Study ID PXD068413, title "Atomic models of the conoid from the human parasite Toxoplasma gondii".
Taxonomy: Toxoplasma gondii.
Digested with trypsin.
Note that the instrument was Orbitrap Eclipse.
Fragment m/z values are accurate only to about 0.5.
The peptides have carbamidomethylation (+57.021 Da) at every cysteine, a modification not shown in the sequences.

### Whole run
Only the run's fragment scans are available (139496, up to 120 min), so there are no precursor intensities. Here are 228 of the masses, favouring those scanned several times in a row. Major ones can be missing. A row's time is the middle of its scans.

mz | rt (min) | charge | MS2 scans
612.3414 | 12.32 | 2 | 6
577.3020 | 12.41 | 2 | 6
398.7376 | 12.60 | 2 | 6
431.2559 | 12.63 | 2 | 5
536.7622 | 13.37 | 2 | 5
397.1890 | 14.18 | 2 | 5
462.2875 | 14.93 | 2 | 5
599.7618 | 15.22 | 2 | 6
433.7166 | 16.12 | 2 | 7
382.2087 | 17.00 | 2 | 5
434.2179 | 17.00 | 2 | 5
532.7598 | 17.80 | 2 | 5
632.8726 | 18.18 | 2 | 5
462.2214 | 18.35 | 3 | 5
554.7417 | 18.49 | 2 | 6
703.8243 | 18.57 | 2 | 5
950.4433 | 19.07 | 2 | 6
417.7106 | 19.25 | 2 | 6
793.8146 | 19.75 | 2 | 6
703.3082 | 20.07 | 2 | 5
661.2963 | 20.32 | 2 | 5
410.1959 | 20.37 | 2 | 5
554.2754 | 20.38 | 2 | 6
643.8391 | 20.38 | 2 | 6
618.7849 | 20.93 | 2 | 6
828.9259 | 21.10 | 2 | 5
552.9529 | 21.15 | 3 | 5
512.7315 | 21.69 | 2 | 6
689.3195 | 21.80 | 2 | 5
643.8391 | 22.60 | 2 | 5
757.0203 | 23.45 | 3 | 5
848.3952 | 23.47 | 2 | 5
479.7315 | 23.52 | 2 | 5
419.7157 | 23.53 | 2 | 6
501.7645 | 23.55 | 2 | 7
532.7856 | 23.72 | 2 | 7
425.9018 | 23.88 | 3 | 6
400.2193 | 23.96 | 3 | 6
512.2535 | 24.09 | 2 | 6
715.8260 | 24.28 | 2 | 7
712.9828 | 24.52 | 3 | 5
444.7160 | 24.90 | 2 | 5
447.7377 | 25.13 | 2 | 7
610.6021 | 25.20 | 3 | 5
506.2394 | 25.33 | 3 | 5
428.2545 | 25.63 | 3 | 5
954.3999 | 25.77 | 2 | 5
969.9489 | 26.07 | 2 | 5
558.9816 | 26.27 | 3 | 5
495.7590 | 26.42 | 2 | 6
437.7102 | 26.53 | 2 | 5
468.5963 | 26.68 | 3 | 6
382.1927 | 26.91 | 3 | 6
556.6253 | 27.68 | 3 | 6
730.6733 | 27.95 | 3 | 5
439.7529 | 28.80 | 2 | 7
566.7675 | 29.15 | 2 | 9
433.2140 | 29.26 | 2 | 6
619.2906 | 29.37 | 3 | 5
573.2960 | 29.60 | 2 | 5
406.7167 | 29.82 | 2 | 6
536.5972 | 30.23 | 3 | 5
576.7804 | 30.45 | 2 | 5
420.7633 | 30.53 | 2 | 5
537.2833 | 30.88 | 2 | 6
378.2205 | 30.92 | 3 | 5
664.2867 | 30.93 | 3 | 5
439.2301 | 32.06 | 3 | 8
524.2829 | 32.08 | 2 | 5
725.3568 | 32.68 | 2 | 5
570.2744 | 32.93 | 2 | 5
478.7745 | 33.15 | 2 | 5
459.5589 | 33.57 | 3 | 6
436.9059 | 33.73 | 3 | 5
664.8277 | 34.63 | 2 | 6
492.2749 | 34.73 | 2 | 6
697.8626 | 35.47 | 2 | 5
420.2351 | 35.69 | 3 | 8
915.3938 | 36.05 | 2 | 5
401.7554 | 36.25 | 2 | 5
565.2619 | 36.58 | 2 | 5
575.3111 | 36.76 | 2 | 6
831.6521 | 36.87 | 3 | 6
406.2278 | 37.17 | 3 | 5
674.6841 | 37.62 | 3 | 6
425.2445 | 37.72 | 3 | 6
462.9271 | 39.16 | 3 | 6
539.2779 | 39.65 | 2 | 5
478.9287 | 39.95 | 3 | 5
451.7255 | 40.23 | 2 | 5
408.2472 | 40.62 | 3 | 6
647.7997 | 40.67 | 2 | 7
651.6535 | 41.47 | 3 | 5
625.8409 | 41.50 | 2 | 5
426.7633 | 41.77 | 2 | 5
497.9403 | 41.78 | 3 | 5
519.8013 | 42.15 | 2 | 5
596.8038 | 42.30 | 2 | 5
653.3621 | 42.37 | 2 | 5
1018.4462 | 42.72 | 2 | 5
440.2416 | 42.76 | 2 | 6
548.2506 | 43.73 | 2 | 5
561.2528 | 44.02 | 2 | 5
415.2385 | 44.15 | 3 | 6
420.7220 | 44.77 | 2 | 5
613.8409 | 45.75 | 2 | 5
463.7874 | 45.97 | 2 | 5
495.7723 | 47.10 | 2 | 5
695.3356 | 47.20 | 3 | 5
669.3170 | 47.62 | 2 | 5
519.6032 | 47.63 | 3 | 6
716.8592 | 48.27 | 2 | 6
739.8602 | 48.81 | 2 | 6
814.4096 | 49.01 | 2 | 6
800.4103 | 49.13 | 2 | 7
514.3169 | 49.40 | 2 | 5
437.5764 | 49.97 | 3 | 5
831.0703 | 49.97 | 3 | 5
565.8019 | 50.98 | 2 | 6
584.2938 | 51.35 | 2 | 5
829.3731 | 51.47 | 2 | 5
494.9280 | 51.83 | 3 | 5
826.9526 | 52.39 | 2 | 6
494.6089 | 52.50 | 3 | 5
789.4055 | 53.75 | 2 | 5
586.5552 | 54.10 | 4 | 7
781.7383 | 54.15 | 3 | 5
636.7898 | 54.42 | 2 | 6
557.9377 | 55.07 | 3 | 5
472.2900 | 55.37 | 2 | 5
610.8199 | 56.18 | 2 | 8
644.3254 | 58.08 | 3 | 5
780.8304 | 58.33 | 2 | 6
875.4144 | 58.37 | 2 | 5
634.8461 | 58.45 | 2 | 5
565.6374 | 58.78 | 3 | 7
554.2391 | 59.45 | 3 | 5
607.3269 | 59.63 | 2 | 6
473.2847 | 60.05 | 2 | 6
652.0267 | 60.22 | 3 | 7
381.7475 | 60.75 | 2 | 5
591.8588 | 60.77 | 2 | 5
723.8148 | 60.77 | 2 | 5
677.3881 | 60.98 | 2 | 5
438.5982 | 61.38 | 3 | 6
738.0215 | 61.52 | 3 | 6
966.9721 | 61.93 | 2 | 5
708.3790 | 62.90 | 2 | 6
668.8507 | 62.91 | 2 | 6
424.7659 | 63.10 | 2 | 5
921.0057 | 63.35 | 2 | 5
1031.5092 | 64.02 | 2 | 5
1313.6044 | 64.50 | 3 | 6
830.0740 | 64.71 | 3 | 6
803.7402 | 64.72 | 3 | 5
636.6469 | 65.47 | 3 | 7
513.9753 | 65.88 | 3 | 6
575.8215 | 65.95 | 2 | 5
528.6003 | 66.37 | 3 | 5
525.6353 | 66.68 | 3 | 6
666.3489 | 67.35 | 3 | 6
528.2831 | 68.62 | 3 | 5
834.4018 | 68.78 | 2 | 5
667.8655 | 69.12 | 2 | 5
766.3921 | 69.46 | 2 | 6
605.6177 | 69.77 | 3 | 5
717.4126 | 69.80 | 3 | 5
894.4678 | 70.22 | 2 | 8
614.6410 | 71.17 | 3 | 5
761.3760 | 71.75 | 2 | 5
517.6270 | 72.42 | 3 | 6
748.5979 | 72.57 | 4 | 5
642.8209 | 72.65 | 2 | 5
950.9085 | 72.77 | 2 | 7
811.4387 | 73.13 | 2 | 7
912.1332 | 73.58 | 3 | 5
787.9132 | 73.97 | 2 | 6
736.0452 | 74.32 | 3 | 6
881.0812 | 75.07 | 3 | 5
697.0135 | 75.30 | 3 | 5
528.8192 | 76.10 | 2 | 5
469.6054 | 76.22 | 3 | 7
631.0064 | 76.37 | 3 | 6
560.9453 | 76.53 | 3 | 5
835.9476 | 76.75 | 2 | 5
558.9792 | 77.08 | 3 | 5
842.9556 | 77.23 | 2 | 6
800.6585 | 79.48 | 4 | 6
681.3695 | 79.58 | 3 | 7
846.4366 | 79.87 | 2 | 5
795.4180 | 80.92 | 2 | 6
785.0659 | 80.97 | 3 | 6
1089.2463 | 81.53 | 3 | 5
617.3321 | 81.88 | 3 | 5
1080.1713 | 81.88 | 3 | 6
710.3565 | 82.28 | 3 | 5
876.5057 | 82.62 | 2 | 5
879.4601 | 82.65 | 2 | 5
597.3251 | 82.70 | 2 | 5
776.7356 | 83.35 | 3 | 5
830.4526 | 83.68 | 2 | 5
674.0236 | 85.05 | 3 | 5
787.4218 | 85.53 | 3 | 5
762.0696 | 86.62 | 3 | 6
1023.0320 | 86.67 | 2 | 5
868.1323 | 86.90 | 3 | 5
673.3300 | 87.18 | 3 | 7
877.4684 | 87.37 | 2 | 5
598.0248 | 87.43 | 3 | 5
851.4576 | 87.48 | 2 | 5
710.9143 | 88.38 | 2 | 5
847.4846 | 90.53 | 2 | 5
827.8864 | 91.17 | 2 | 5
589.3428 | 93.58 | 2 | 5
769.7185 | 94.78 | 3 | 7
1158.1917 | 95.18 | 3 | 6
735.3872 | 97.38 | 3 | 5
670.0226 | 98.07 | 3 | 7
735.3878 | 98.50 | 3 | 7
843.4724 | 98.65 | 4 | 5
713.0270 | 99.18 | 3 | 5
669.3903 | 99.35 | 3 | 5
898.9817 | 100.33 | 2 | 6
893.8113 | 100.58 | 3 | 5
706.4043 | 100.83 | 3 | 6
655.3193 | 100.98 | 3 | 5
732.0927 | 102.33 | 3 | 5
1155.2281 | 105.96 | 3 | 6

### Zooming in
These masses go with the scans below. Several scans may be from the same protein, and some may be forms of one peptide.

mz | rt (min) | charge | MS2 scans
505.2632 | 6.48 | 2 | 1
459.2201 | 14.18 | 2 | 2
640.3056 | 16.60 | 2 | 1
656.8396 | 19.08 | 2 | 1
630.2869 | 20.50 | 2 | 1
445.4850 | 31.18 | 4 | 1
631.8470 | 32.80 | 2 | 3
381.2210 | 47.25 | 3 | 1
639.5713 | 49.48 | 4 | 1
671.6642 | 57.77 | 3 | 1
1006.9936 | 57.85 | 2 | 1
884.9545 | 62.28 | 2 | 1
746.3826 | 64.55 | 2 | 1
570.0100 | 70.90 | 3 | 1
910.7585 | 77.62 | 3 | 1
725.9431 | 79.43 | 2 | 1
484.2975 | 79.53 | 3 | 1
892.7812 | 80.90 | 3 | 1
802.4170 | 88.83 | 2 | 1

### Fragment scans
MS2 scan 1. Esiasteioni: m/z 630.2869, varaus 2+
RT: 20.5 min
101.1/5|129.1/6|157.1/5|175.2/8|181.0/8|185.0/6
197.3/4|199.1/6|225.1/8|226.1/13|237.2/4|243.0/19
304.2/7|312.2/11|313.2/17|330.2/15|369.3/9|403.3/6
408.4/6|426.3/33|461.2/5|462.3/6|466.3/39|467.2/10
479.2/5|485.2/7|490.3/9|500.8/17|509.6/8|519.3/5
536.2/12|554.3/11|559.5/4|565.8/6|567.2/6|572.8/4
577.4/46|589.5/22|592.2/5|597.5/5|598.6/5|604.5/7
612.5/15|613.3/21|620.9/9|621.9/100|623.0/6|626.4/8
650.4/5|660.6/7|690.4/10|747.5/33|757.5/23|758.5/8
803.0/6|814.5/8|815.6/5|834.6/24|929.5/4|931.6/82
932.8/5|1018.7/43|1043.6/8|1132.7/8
Annotated peaks: 175.2 [y1]; 199.1 [b2-H2O]; 313.2 [b4-H2O]; 369.3 [y3]; 426.3 [y4]; 485.2 [b6-H2O]; 565.8 [y12 2+]; 589.5 [y5]; 660.6 [y6]; 757.5 [y7]; 758.5 [y7 iso1]; 814.5 [y8]; 815.6 [y8 iso1]; 929.5 [y9]; 1043.6 [y11]
ID: ESGGN[Deamidated]GPAYGPPR (firm)
Source protein: Splicing factor SF2 (SF2, S8FCU4)

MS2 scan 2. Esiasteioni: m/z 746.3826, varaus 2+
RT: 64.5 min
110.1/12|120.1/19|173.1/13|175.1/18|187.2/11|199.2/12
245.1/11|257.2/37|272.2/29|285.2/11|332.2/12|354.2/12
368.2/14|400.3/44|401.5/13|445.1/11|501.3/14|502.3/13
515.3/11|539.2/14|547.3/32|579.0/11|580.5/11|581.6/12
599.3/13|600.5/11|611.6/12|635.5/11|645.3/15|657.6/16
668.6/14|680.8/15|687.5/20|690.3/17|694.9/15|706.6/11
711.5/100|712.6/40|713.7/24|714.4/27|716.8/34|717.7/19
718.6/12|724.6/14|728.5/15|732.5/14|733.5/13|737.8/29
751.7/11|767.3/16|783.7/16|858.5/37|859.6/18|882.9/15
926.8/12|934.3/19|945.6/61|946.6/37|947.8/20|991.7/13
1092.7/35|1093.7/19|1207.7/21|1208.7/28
Annotated peaks: 120.1 [imm F]; 175.1 [y1]; 257.2 [a4]; 272.2 [y2]; 285.2 [b4]; 400.3 [y3]; 401.5 [y3 iso1]; 515.3 [y4]; 547.3 [b6]; 711.5 [y6]; 712.6 [y6 iso1]; 858.5 [y7]; 859.6 [y7 iso1]; 945.6 [y8]; 946.6 [y8 iso1]; 1092.7 [y9]; 1093.7 [y9 iso1]; 1207.7 [y10]
ID: GGGLDFSFPVDKPR (firm)
Source protein: RNA recognition motif-containing protein (TGME49_304760, S8GDK9)

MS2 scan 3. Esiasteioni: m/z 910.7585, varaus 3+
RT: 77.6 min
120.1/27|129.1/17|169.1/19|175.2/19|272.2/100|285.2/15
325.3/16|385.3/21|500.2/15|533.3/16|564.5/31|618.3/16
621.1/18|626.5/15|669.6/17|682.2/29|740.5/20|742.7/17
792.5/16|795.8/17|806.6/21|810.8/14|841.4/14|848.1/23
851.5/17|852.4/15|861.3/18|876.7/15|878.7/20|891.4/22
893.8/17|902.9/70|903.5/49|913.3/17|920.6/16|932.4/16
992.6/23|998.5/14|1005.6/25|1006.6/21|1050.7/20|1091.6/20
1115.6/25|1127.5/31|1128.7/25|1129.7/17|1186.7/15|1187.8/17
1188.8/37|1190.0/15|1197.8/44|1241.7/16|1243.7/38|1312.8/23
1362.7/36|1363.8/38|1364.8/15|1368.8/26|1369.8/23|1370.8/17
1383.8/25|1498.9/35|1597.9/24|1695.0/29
Annotated peaks: 120.1 [imm F]; 129.1 [a1]; 175.2 [y1]; 272.2 [y2]; 285.2 [b2]; 564.5 [b10 2+]; 618.3 [y5]; 621.1 [b11 2+]; 682.2 [y12 2+]; 851.5 [b8]; 891.4 [y8]; 920.6 [b16 2+]; 992.6 [b18 2+]; 998.5 [b9]; 1127.5 [b10]; 1128.7 [b10 iso1]; 1362.7 [y12]; 1363.8 [y12 iso1]; 1368.8 [b12]; 1369.8 [b12 iso1]
ID: RQPGPDEAFELQPFLNGSEACDPR (firm)
Source protein: RNA recognition motif-containing protein (TGME49_304760, S8GDK9)

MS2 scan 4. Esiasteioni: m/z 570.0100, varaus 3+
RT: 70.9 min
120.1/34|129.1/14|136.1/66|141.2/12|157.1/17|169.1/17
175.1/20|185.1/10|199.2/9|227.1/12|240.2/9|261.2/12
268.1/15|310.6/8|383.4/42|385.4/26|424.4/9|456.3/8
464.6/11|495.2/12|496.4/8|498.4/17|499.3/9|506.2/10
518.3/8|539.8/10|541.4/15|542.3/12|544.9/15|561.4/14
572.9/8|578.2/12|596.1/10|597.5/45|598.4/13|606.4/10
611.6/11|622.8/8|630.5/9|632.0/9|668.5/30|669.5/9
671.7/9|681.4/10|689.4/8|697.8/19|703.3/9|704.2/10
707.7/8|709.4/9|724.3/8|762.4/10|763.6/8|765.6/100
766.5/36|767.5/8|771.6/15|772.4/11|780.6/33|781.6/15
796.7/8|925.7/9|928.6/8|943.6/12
Annotated peaks: 136.1 [imm Y]; 175.1 [y1]; 240.2 [b2-H2O]; 383.4 [y7 2+]; 385.4 [y3]; 498.4 [y4]; 541.4 [b5]; 597.5 [y5]; 598.4 [y5 iso1]; 668.5 [y6]; 669.5 [y6 iso1]; 709.4 [b7]; 765.6 [y7]; 766.5 [y7 iso1]; 780.6 [b8]; 781.6 [b8 iso1]; 928.6 [y8]; 943.6 [b9]
ID: EKVLAPAAYPAVLPLR (firm)
Source protein: RNA recognition motif-containing protein (TGME49_304760, S8GDK9)

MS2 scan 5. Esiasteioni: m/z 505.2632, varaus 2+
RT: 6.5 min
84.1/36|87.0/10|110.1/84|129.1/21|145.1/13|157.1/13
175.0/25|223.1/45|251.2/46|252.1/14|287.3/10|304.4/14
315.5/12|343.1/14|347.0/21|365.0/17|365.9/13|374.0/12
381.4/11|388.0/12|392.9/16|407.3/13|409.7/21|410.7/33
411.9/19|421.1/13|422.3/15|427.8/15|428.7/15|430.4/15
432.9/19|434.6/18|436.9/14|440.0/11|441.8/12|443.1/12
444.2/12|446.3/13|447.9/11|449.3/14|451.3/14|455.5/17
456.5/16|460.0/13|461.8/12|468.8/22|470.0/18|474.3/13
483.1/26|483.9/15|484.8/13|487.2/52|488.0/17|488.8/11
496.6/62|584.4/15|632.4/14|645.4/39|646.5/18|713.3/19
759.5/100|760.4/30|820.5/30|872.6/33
Annotated peaks: 157.1 [y1-H2O]; 175.0 [y1]; 223.1 [a2]; 251.2 [b2]; 436.9 [y8 2+]; 444.2 [b4-H2O or y4-NH3]; 496.6 [precursor-H2O 2+]; 632.4 [b6-H2O]; 645.4 [y6]; 646.5 [y6 iso1]; 759.5 [y7]; 760.4 [y7 iso1]; 872.6 [y8]
ID: HLNPSTGQR (good)
Source protein: RRM domain-containing protein (TGME49_206670, S8F8N1)

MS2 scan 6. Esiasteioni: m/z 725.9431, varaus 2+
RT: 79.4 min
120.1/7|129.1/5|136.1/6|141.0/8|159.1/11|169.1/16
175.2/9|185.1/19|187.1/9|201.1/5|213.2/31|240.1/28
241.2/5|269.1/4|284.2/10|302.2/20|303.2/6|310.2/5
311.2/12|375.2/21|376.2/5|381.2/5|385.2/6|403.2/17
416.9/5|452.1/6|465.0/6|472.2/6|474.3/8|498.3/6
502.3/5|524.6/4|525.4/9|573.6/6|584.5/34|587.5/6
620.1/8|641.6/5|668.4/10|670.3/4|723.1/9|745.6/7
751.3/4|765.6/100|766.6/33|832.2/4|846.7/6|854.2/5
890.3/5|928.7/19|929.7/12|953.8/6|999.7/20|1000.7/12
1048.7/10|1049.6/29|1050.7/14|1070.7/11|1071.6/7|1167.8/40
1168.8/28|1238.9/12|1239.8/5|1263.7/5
Relative to scan 4, the neutral mass is about 257.14 Da lighter. The peaks in common include scan 4's y1, y3, y4, y7 and y8. Shifted by that mass: that scan's b5 to 284.2 (b3 here).
Annotated peaks: 136.1 [imm Y]; 175.2 [y1]; 185.1 [a2]; 213.2 [b2]; 284.2 [b3]; 385.2 [y3]; 465.0 [y8 2+]; 498.3 [y4]; 584.5 [y11 2+]; 620.1 [y12 2+]; 668.4 [y6 or b7-H2O]; 765.6 [y7]; 766.6 [y7 iso1]; 928.7 [y8]; 929.7 [y8 iso1]; 999.7 [y9]; 1000.7 [y9 iso1]; 1048.7 [b11-H2O]; 1070.7 [y10]; 1071.6 [y10 iso1]; 1167.8 [y11]; 1168.8 [y11 iso1]; 1238.9 [y12]; 1239.8 [y12 iso1]
ID: VLAPAAYPAVLPLR (firm)
Source protein: RNA recognition motif-containing protein (TGME49_304760, S8GDK9)

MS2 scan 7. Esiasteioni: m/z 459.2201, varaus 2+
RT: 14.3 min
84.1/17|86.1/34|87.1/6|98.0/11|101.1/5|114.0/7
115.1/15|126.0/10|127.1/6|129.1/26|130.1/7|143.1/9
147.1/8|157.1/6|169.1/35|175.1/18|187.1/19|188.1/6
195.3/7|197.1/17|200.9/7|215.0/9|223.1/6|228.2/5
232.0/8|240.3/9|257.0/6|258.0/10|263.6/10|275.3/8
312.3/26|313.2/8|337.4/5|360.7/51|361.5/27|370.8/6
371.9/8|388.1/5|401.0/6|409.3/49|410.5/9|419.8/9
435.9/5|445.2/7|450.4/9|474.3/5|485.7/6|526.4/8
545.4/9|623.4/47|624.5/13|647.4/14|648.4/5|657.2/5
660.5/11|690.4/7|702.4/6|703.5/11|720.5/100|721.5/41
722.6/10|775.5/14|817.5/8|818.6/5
Annotated peaks: 86.1 [imm L/I]; 115.1 [a2]; 143.1 [b2]; 157.1 [y1-H2O]; 175.1 [y1]; 232.0 [y2]; 240.3 [b3-H2O]; 258.0 [b3]; 361.5 [y3]; 450.4 [precursor-H2O 2+]; 474.3 [y4]; 545.4 [y5]; 660.5 [y6]; 775.5 [y7]
ID: AADDAIEGR (firm)
Source protein: Splicing factor SF2 (SF2, S8FCU4)

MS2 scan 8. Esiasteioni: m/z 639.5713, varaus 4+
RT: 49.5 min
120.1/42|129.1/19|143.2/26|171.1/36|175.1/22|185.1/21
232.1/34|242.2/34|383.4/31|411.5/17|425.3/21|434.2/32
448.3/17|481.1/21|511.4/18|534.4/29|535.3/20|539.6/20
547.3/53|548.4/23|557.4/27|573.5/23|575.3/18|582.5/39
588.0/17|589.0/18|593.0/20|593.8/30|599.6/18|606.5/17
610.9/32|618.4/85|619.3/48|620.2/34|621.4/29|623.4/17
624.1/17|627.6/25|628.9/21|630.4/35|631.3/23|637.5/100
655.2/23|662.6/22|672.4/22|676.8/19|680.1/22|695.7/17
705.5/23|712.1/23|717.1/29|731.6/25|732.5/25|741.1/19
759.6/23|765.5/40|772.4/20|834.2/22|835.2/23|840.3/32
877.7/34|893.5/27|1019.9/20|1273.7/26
Annotated peaks: 120.1 [imm F]; 143.2 [a2]; 171.1 [b2]; 175.1 [y1]; 232.1 [y2]; 242.2 [b3]; 383.4 [y7 2+]; 425.3 [y13 3+]; 557.4 [b6-NH3]; 589.0 [y12 2+]; 637.5 [y13 2+]; 765.5 [y7]; 834.2 [y18 2+]; 877.7 [y19 2+]; 893.5 [y9]; 1019.9 [y22 2+]; 1273.7 [y13]
ID: GLAFQGNLSGAGHAPPGEAGPEGHLGR as its M+1 isotope (firm)
Source protein: RRM domain-containing protein (TGME49_206670, S8F8N1)

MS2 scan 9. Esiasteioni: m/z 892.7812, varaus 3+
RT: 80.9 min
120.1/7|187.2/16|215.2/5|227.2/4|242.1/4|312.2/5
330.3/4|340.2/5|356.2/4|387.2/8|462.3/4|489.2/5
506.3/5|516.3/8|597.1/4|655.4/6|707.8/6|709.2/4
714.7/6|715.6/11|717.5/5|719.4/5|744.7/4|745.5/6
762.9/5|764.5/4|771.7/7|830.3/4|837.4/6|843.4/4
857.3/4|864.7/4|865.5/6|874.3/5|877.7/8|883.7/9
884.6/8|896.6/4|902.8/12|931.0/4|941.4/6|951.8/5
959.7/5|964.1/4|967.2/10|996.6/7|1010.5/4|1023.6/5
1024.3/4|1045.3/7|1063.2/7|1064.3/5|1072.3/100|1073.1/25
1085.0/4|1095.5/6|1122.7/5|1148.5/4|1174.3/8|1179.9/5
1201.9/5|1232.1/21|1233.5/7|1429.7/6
Annotated peaks: 120.1 [imm F]; 187.2 [a2]; 215.2 [b2]; 312.2 [b3-H2O]; 330.3 [b3]; 387.2 [b4]; 516.3 [b5-H2O]; 902.8 [y18 2+]; 967.2 [y19 2+]; 1023.6 [y20 2+]; 1072.3 [y21 2+]; 1174.3 [y23 2+]
ID: TLDGFPLETVDQGRPNGVFGVGGESK (good)
Source protein: RNA recognition motif-containing protein (TGME49_304760, S8GDK9)

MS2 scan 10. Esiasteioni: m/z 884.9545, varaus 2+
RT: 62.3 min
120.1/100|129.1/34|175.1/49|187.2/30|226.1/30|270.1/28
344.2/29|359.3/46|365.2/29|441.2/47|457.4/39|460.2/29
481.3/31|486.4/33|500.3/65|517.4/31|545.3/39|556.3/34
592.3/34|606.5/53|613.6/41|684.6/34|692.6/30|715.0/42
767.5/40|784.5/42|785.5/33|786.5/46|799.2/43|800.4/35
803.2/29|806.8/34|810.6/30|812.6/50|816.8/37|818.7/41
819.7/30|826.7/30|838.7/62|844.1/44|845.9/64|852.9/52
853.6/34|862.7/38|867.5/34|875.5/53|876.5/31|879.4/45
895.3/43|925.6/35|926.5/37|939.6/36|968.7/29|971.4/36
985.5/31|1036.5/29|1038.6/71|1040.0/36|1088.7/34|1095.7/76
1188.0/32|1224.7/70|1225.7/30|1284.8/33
Annotated peaks: 175.1 [y1]; 500.3 [y5]; 545.3 [b6]; 867.5 [b10-H2O or y9-NH3]; 1038.6 [y11]; 1095.7 [y12]; 1224.7 [y13]; 1225.7 [y13 iso1]
ID: GGGM[Oxidation]LLEGPGVATLGPGNR (good)
Source protein: RRM domain-containing protein (TGME49_206670, S8F8N1)

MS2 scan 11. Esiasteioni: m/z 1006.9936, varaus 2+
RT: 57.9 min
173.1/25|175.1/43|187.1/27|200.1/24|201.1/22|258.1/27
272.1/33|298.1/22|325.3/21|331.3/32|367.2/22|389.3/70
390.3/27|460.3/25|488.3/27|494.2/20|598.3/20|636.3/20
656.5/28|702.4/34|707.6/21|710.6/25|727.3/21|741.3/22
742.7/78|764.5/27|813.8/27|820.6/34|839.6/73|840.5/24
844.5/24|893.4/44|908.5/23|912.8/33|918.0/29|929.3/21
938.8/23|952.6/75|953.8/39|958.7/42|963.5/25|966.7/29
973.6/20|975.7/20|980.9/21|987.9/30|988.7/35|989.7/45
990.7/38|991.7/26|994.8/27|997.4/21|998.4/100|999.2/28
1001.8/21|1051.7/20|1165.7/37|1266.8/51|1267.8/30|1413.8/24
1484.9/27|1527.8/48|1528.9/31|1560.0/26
Annotated peaks: 173.1 [a2]; 175.1 [y1]; 258.1 [b3]; 331.3 [y3]; 460.3 [y4]; 656.5 [b12 2+]; 702.4 [y6]; 707.6 [y12 2+]; 764.5 [y13 2+]; 839.6 [y7]; 840.5 [y7 iso1]; 952.6 [y8]; 953.8 [y8 iso1]; 998.4 [precursor-H2O 2+]; 1051.7 [y9]; 1165.7 [y10]; 1266.8 [y11]; 1267.8 [y11 iso1]; 1413.8 [y12]; 1527.8 [y13]; 1528.9 [y13 iso1]
ID: EAGEVNFTNVLHNQEGVR (firm)
Source protein: RNA recognition motif-containing protein (TGME49_304760, S8GDK9)

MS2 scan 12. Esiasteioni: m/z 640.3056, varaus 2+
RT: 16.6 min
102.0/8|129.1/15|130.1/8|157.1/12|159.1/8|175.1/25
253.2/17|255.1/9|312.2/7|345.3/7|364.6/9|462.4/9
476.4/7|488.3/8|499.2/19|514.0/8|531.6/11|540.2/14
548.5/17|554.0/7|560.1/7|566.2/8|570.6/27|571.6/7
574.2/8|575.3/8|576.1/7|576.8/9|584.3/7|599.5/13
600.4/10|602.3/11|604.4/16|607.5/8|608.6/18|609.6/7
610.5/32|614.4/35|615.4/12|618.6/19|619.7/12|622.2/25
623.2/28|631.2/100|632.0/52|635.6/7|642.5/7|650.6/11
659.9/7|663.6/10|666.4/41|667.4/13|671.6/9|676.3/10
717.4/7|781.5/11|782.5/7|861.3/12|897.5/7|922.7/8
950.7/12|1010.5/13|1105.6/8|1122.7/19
Annotated peaks: 157.1 [y1-H2O]; 175.1 [y1]; 253.2 [b2-NH3]; 462.4 [y4]; 499.2 [b5]; 614.4 [b6]; 615.4 [b6 iso1]; 631.2 [precursor-H2O 2+]; 666.4 [y6]; 667.4 [y6 iso1]; 781.5 [y7]; 782.5 [y7 iso1]; 1010.5 [y10]; 1105.6 [b11]
ID: LRGGDDGFGTER (firm)
Source protein: RNA recognition motif-containing protein (TGME49_304760, S8GDK9)

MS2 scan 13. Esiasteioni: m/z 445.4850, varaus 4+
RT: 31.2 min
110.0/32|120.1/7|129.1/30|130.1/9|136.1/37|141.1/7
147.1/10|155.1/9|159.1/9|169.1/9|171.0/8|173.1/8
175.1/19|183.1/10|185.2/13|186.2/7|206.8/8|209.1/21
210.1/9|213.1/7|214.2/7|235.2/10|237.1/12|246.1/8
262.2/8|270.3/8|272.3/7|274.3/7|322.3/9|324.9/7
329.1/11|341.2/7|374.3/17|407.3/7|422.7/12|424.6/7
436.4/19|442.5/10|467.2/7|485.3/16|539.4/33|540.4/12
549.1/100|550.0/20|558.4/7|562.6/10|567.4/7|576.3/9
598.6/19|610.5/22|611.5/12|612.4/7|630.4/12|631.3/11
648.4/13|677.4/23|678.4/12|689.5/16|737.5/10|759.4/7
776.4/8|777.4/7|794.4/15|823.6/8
Annotated peaks: 110.0 [imm H]; 136.1 [imm Y]; 159.1 [a2]; 169.1 [b2-H2O]; 175.1 [y1]; 270.3 [y5 2+]; 272.3 [y2]; 324.9 [b6 2+]; 374.3 [y7 2+]; 442.5 [y4]; 485.3 [b5]; 539.4 [y5]; 540.4 [y5 iso1]; 576.3 [b11-H2O 2+]; 610.5 [y6]; 648.4 [b6]
ID: EGGLKYEASPHAPLGPR (firm)
Source protein: RNA recognition motif-containing protein (TGME49_304760, S8GDK9)

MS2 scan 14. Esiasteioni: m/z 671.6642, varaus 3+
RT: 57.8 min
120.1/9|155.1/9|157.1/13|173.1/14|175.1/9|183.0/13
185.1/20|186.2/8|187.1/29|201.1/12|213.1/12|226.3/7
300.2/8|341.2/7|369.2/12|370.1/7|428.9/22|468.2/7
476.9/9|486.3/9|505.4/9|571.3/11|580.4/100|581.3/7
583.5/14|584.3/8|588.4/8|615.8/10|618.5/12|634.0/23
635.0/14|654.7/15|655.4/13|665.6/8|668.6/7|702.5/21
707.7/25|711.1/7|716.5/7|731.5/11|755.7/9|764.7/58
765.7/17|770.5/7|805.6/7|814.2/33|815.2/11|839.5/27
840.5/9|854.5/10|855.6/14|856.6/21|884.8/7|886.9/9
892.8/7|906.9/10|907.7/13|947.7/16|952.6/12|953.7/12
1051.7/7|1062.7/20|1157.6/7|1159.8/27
Same neutral mass as scan 11, at another charge and at about the same time. The peaks in common include scan 11's y1, y6, y7, y8, y9, y12 2+ and y13 2+.
Annotated peaks: 120.1 [imm F]; 157.1 [y1-H2O]; 173.1 [a2]; 175.1 [y1]; 201.1 [b2]; 369.2 [b4-H2O]; 468.2 [b5-H2O]; 476.9 [y8 2+]; 486.3 [b5]; 571.3 [y5-NH3]; 580.4 [y15-H2O 3+ or y15-NH3 3+]; 583.5 [y10 2+]; 588.4 [y5]; 634.0 [y11 2+]; 702.5 [y6]; 707.7 [y12 2+]; 764.7 [y13 2+]; 814.2 [y14 2+]; 839.5 [y7]; 840.5 [y7 iso1]; 952.6 [y8]; 1051.7 [y9]; 1157.6 [b11-NH3]
ID: EAGEVNFTNVLHNQEGVR (firm)
Source protein: RNA recognition motif-containing protein (TGME49_304760, S8GDK9)

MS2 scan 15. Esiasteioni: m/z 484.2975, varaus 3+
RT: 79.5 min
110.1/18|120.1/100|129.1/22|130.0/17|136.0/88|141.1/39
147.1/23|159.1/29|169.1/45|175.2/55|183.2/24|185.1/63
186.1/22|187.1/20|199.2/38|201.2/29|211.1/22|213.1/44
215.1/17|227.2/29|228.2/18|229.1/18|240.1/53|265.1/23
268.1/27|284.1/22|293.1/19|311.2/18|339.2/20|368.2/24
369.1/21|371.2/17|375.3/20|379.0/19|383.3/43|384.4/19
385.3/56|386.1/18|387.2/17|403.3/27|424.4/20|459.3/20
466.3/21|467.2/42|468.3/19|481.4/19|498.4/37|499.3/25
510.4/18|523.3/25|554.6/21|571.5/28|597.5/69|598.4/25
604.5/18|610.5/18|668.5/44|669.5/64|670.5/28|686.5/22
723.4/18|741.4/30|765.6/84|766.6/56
The same neutral mass as scan 6, in a different charge state and at about the same time. Recurring here: that scan's b2, y1, y3, y4 and y7.
Annotated peaks: 136.0 [imm Y]; 175.2 [y1]; 185.1 [a2]; 213.1 [b2]; 383.3 [y7 2+]; 385.3 [y3]; 386.1 [y3 iso1]; 498.4 [y4]; 523.3 [b6]; 597.5 [y5]; 598.4 [y5 iso1]; 668.5 [y6]; 686.5 [b7]; 765.6 [y7]
ID: VLAPAAYPAVLPLR (firm)
Source protein: RNA recognition motif-containing protein (TGME49_304760, S8GDK9)

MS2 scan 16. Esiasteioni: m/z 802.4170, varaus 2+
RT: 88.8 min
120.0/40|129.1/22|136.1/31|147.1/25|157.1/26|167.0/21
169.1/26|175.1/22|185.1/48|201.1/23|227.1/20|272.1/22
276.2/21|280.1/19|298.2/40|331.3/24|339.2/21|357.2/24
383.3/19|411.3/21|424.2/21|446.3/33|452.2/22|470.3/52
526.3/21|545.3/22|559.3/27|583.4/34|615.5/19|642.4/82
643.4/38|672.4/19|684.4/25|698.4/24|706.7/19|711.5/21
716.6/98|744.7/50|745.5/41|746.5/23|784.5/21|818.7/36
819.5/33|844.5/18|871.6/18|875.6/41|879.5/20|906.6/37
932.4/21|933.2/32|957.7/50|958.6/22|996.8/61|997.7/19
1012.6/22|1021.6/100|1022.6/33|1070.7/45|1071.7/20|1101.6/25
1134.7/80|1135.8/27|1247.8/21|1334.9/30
Annotated peaks: 147.1 [y1]; 331.3 [y3]; 339.2 [b4-H2O]; 357.2 [b4]; 446.3 [y4]; 452.2 [b5-H2O]; 470.3 [b5]; 559.3 [y5]; 583.4 [b6]; 615.5 [y11-H2O 2+]; 672.4 [y6]; 698.4 [b7]; 716.6 [y13 2+]; 819.5 [y7]; 906.6 [y8]; 932.4 [b9]; 1021.6 [y9]; 1022.6 [y9 iso1]; 1134.7 [y10]; 1135.8 [y10 iso1]; 1247.8 [y11]; 1334.9 [y12]
ID: GDPSLLDSM[Oxidation]ILDLAK (firm)
Source protein: RRM domain-containing protein (TGME49_206670, S8F8N1)

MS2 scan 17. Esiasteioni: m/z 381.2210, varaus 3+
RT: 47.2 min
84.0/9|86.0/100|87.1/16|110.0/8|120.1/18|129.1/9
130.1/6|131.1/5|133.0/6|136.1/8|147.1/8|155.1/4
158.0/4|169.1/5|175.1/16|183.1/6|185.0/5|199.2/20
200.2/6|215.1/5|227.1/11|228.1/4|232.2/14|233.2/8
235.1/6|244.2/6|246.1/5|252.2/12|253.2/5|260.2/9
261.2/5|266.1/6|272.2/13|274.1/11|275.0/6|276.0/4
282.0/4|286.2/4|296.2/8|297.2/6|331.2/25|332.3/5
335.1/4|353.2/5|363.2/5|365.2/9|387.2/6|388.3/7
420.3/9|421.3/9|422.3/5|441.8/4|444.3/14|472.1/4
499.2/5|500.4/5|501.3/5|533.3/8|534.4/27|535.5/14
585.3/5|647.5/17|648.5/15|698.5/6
Annotated peaks: 86.0 [imm L/I]; 110.0 [imm H]; 136.1 [imm Y]; 175.1 [y1]; 215.1 [y2-NH3]; 232.2 [y2]; 235.1 [b2-NH3]; 252.2 [b2]; 331.2 [y3]; 365.2 [b3]; 444.3 [y4]; 585.3 [b5]; 698.5 [b6]
ID: NHLYGLLVGR (good)
Source protein: RRM domain-containing protein (TGME49_206670, S8F8N1)

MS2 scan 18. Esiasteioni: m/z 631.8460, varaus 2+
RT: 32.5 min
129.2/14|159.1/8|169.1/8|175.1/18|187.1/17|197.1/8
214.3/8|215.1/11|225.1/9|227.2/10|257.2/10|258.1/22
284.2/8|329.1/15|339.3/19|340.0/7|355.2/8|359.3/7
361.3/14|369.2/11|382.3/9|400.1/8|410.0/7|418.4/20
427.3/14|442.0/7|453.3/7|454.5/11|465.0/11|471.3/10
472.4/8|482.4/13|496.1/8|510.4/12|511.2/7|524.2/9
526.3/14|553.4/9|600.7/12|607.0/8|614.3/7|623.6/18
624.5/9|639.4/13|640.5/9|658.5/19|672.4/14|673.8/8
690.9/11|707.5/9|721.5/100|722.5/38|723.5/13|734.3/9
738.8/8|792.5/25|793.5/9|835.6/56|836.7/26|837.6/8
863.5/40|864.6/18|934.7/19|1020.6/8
Annotated peaks: 159.1 [a2]; 169.1 [b2-H2O]; 175.1 [y1]; 187.1 [b2]; 258.1 [b3]; 329.1 [b4]; 361.3 [y7 2+]; 382.3 [b5-H2O]; 400.1 [b5]; 453.3 [b6-H2O]; 471.3 [b6]; 482.4 [y4]; 553.4 [y5]; 639.4 [b8]; 721.5 [y7]; 722.5 [y7 iso1]; 792.5 [y8]; 793.5 [y8 iso1]; 863.5 [y9]; 864.6 [y9 iso1]; 934.7 [y10]
ID: GEAAAAAPAAPPLR (firm)
Source protein: Uncharacterized protein (TGME49_234230, S8EWV4)

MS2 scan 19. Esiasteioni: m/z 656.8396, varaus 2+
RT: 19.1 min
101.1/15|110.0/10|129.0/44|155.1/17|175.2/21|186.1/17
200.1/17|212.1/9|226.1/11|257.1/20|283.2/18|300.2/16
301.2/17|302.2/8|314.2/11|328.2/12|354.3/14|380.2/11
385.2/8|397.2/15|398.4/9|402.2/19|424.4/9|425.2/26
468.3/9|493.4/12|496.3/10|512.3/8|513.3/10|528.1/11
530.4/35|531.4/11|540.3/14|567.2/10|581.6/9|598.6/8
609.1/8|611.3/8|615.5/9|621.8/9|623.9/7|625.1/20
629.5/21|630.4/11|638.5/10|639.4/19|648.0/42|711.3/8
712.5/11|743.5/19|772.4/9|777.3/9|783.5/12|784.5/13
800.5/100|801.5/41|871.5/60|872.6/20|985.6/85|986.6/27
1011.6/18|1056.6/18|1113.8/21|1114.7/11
Annotated peaks: 101.1 [a2]; 129.0 [b2]; 175.2 [y1]; 200.1 [b3]; 257.1 [b4]; 300.2 [a5]; 328.2 [b5]; 385.2 [y3-NH3]; 402.2 [y3]; 425.2 [b6-NH3]; 493.4 [y9 2+]; 496.3 [b7-NH3]; 512.3 [y4-H2O]; 513.3 [b7]; 530.4 [y4]; 531.4 [y4 iso1]; 629.5 [y5]; 630.4 [y5 iso1]; 648.0 [precursor-H2O 2+]; 743.5 [y6]; 783.5 [b10]; 800.5 [y7]; 801.5 [y7 iso1]; 871.5 [y8]; 872.6 [y8 iso1]; 985.6 [y9]; 986.6 [y9 iso1]; 1056.6 [y10]
ID: GAAGANAGNVQNLR (firm)
Source protein: RRM domain-containing protein (TGME49_206670, S8F8N1)

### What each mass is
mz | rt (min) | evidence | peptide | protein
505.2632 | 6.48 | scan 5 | HLNPSTGQR | RRM domain-containing protein (S8F8N1)
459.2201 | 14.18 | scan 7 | AADDAIEGR | SF2
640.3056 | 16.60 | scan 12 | LRGGDDGFGTER | RNA recognition motif-containing protein (S8GDK9)
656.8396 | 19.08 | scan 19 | GAAGANAGNVQNLR | RRM domain-containing protein (S8F8N1)
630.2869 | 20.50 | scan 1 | ESGGN[Deamidated]GPAYGPPR | SF2
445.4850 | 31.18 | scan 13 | EGGLKYEASPHAPLGPR | RNA recognition motif-containing protein (S8GDK9)
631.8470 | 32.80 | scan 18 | GEAAAAAPAAPPLR | Uncharacterized protein (S8EWV4)
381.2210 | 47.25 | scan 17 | NHLYGLLVGR | RRM domain-containing protein (S8F8N1)
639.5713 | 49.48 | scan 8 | GLAFQGNLSGAGHAPPGEAGPEGHLGR as its M+1 isotope | RRM domain-containing protein (S8F8N1)
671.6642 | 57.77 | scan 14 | EAGEVNFTNVLHNQEGVR | RNA recognition motif-containing protein (S8GDK9)
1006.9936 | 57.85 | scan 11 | EAGEVNFTNVLHNQEGVR | RNA recognition motif-containing protein (S8GDK9)
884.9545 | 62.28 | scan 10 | GGGM[Oxidation]LLEGPGVATLGPGNR | RRM domain-containing protein (S8F8N1)
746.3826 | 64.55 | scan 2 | GGGLDFSFPVDKPR | RNA recognition motif-containing protein (S8GDK9)
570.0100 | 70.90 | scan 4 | EKVLAPAAYPAVLPLR | RNA recognition motif-containing protein (S8GDK9)
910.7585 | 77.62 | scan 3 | RQPGPDEAFELQPFLNGSEACDPR | RNA recognition motif-containing protein (S8GDK9)
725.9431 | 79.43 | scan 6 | VLAPAAYPAVLPLR | RNA recognition motif-containing protein (S8GDK9)
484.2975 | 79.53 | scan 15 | VLAPAAYPAVLPLR | RNA recognition motif-containing protein (S8GDK9)
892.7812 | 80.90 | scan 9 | TLDGFPLETVDQGRPNGVFGVGGESK | RNA recognition motif-containing protein (S8GDK9)
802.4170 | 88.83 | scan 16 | GDPSLLDSM[Oxidation]ILDLAK | RRM domain-containing protein (S8F8N1)

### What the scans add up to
- Scans 1 and 7: 2 peptides of Splicing factor SF2 (SF2, S8FCU4). These scans cover residues 71-79 and 115-127 of its 449 residues.
- Scans 2, 3, 4, 6, 9, 11, 12, 13, 14 and 15: 8 peptides of RNA recognition motif-containing protein (TGME49_304760, S8GDK9). These scans cover residues 343-360, 518-533, 537-560, 728-739, 782-807, 945-961 and 968-981 of its 1335 residues.
- Scans 5, 8, 10, 16, 17 and 19: 6 peptides of RRM domain-containing protein (TGME49_206670, S8F8N1). These scans cover residues 342-355, 1035-1044, 1126-1134, 1296-1314, 1323-1349 and 1469-1483 of its 2071 residues.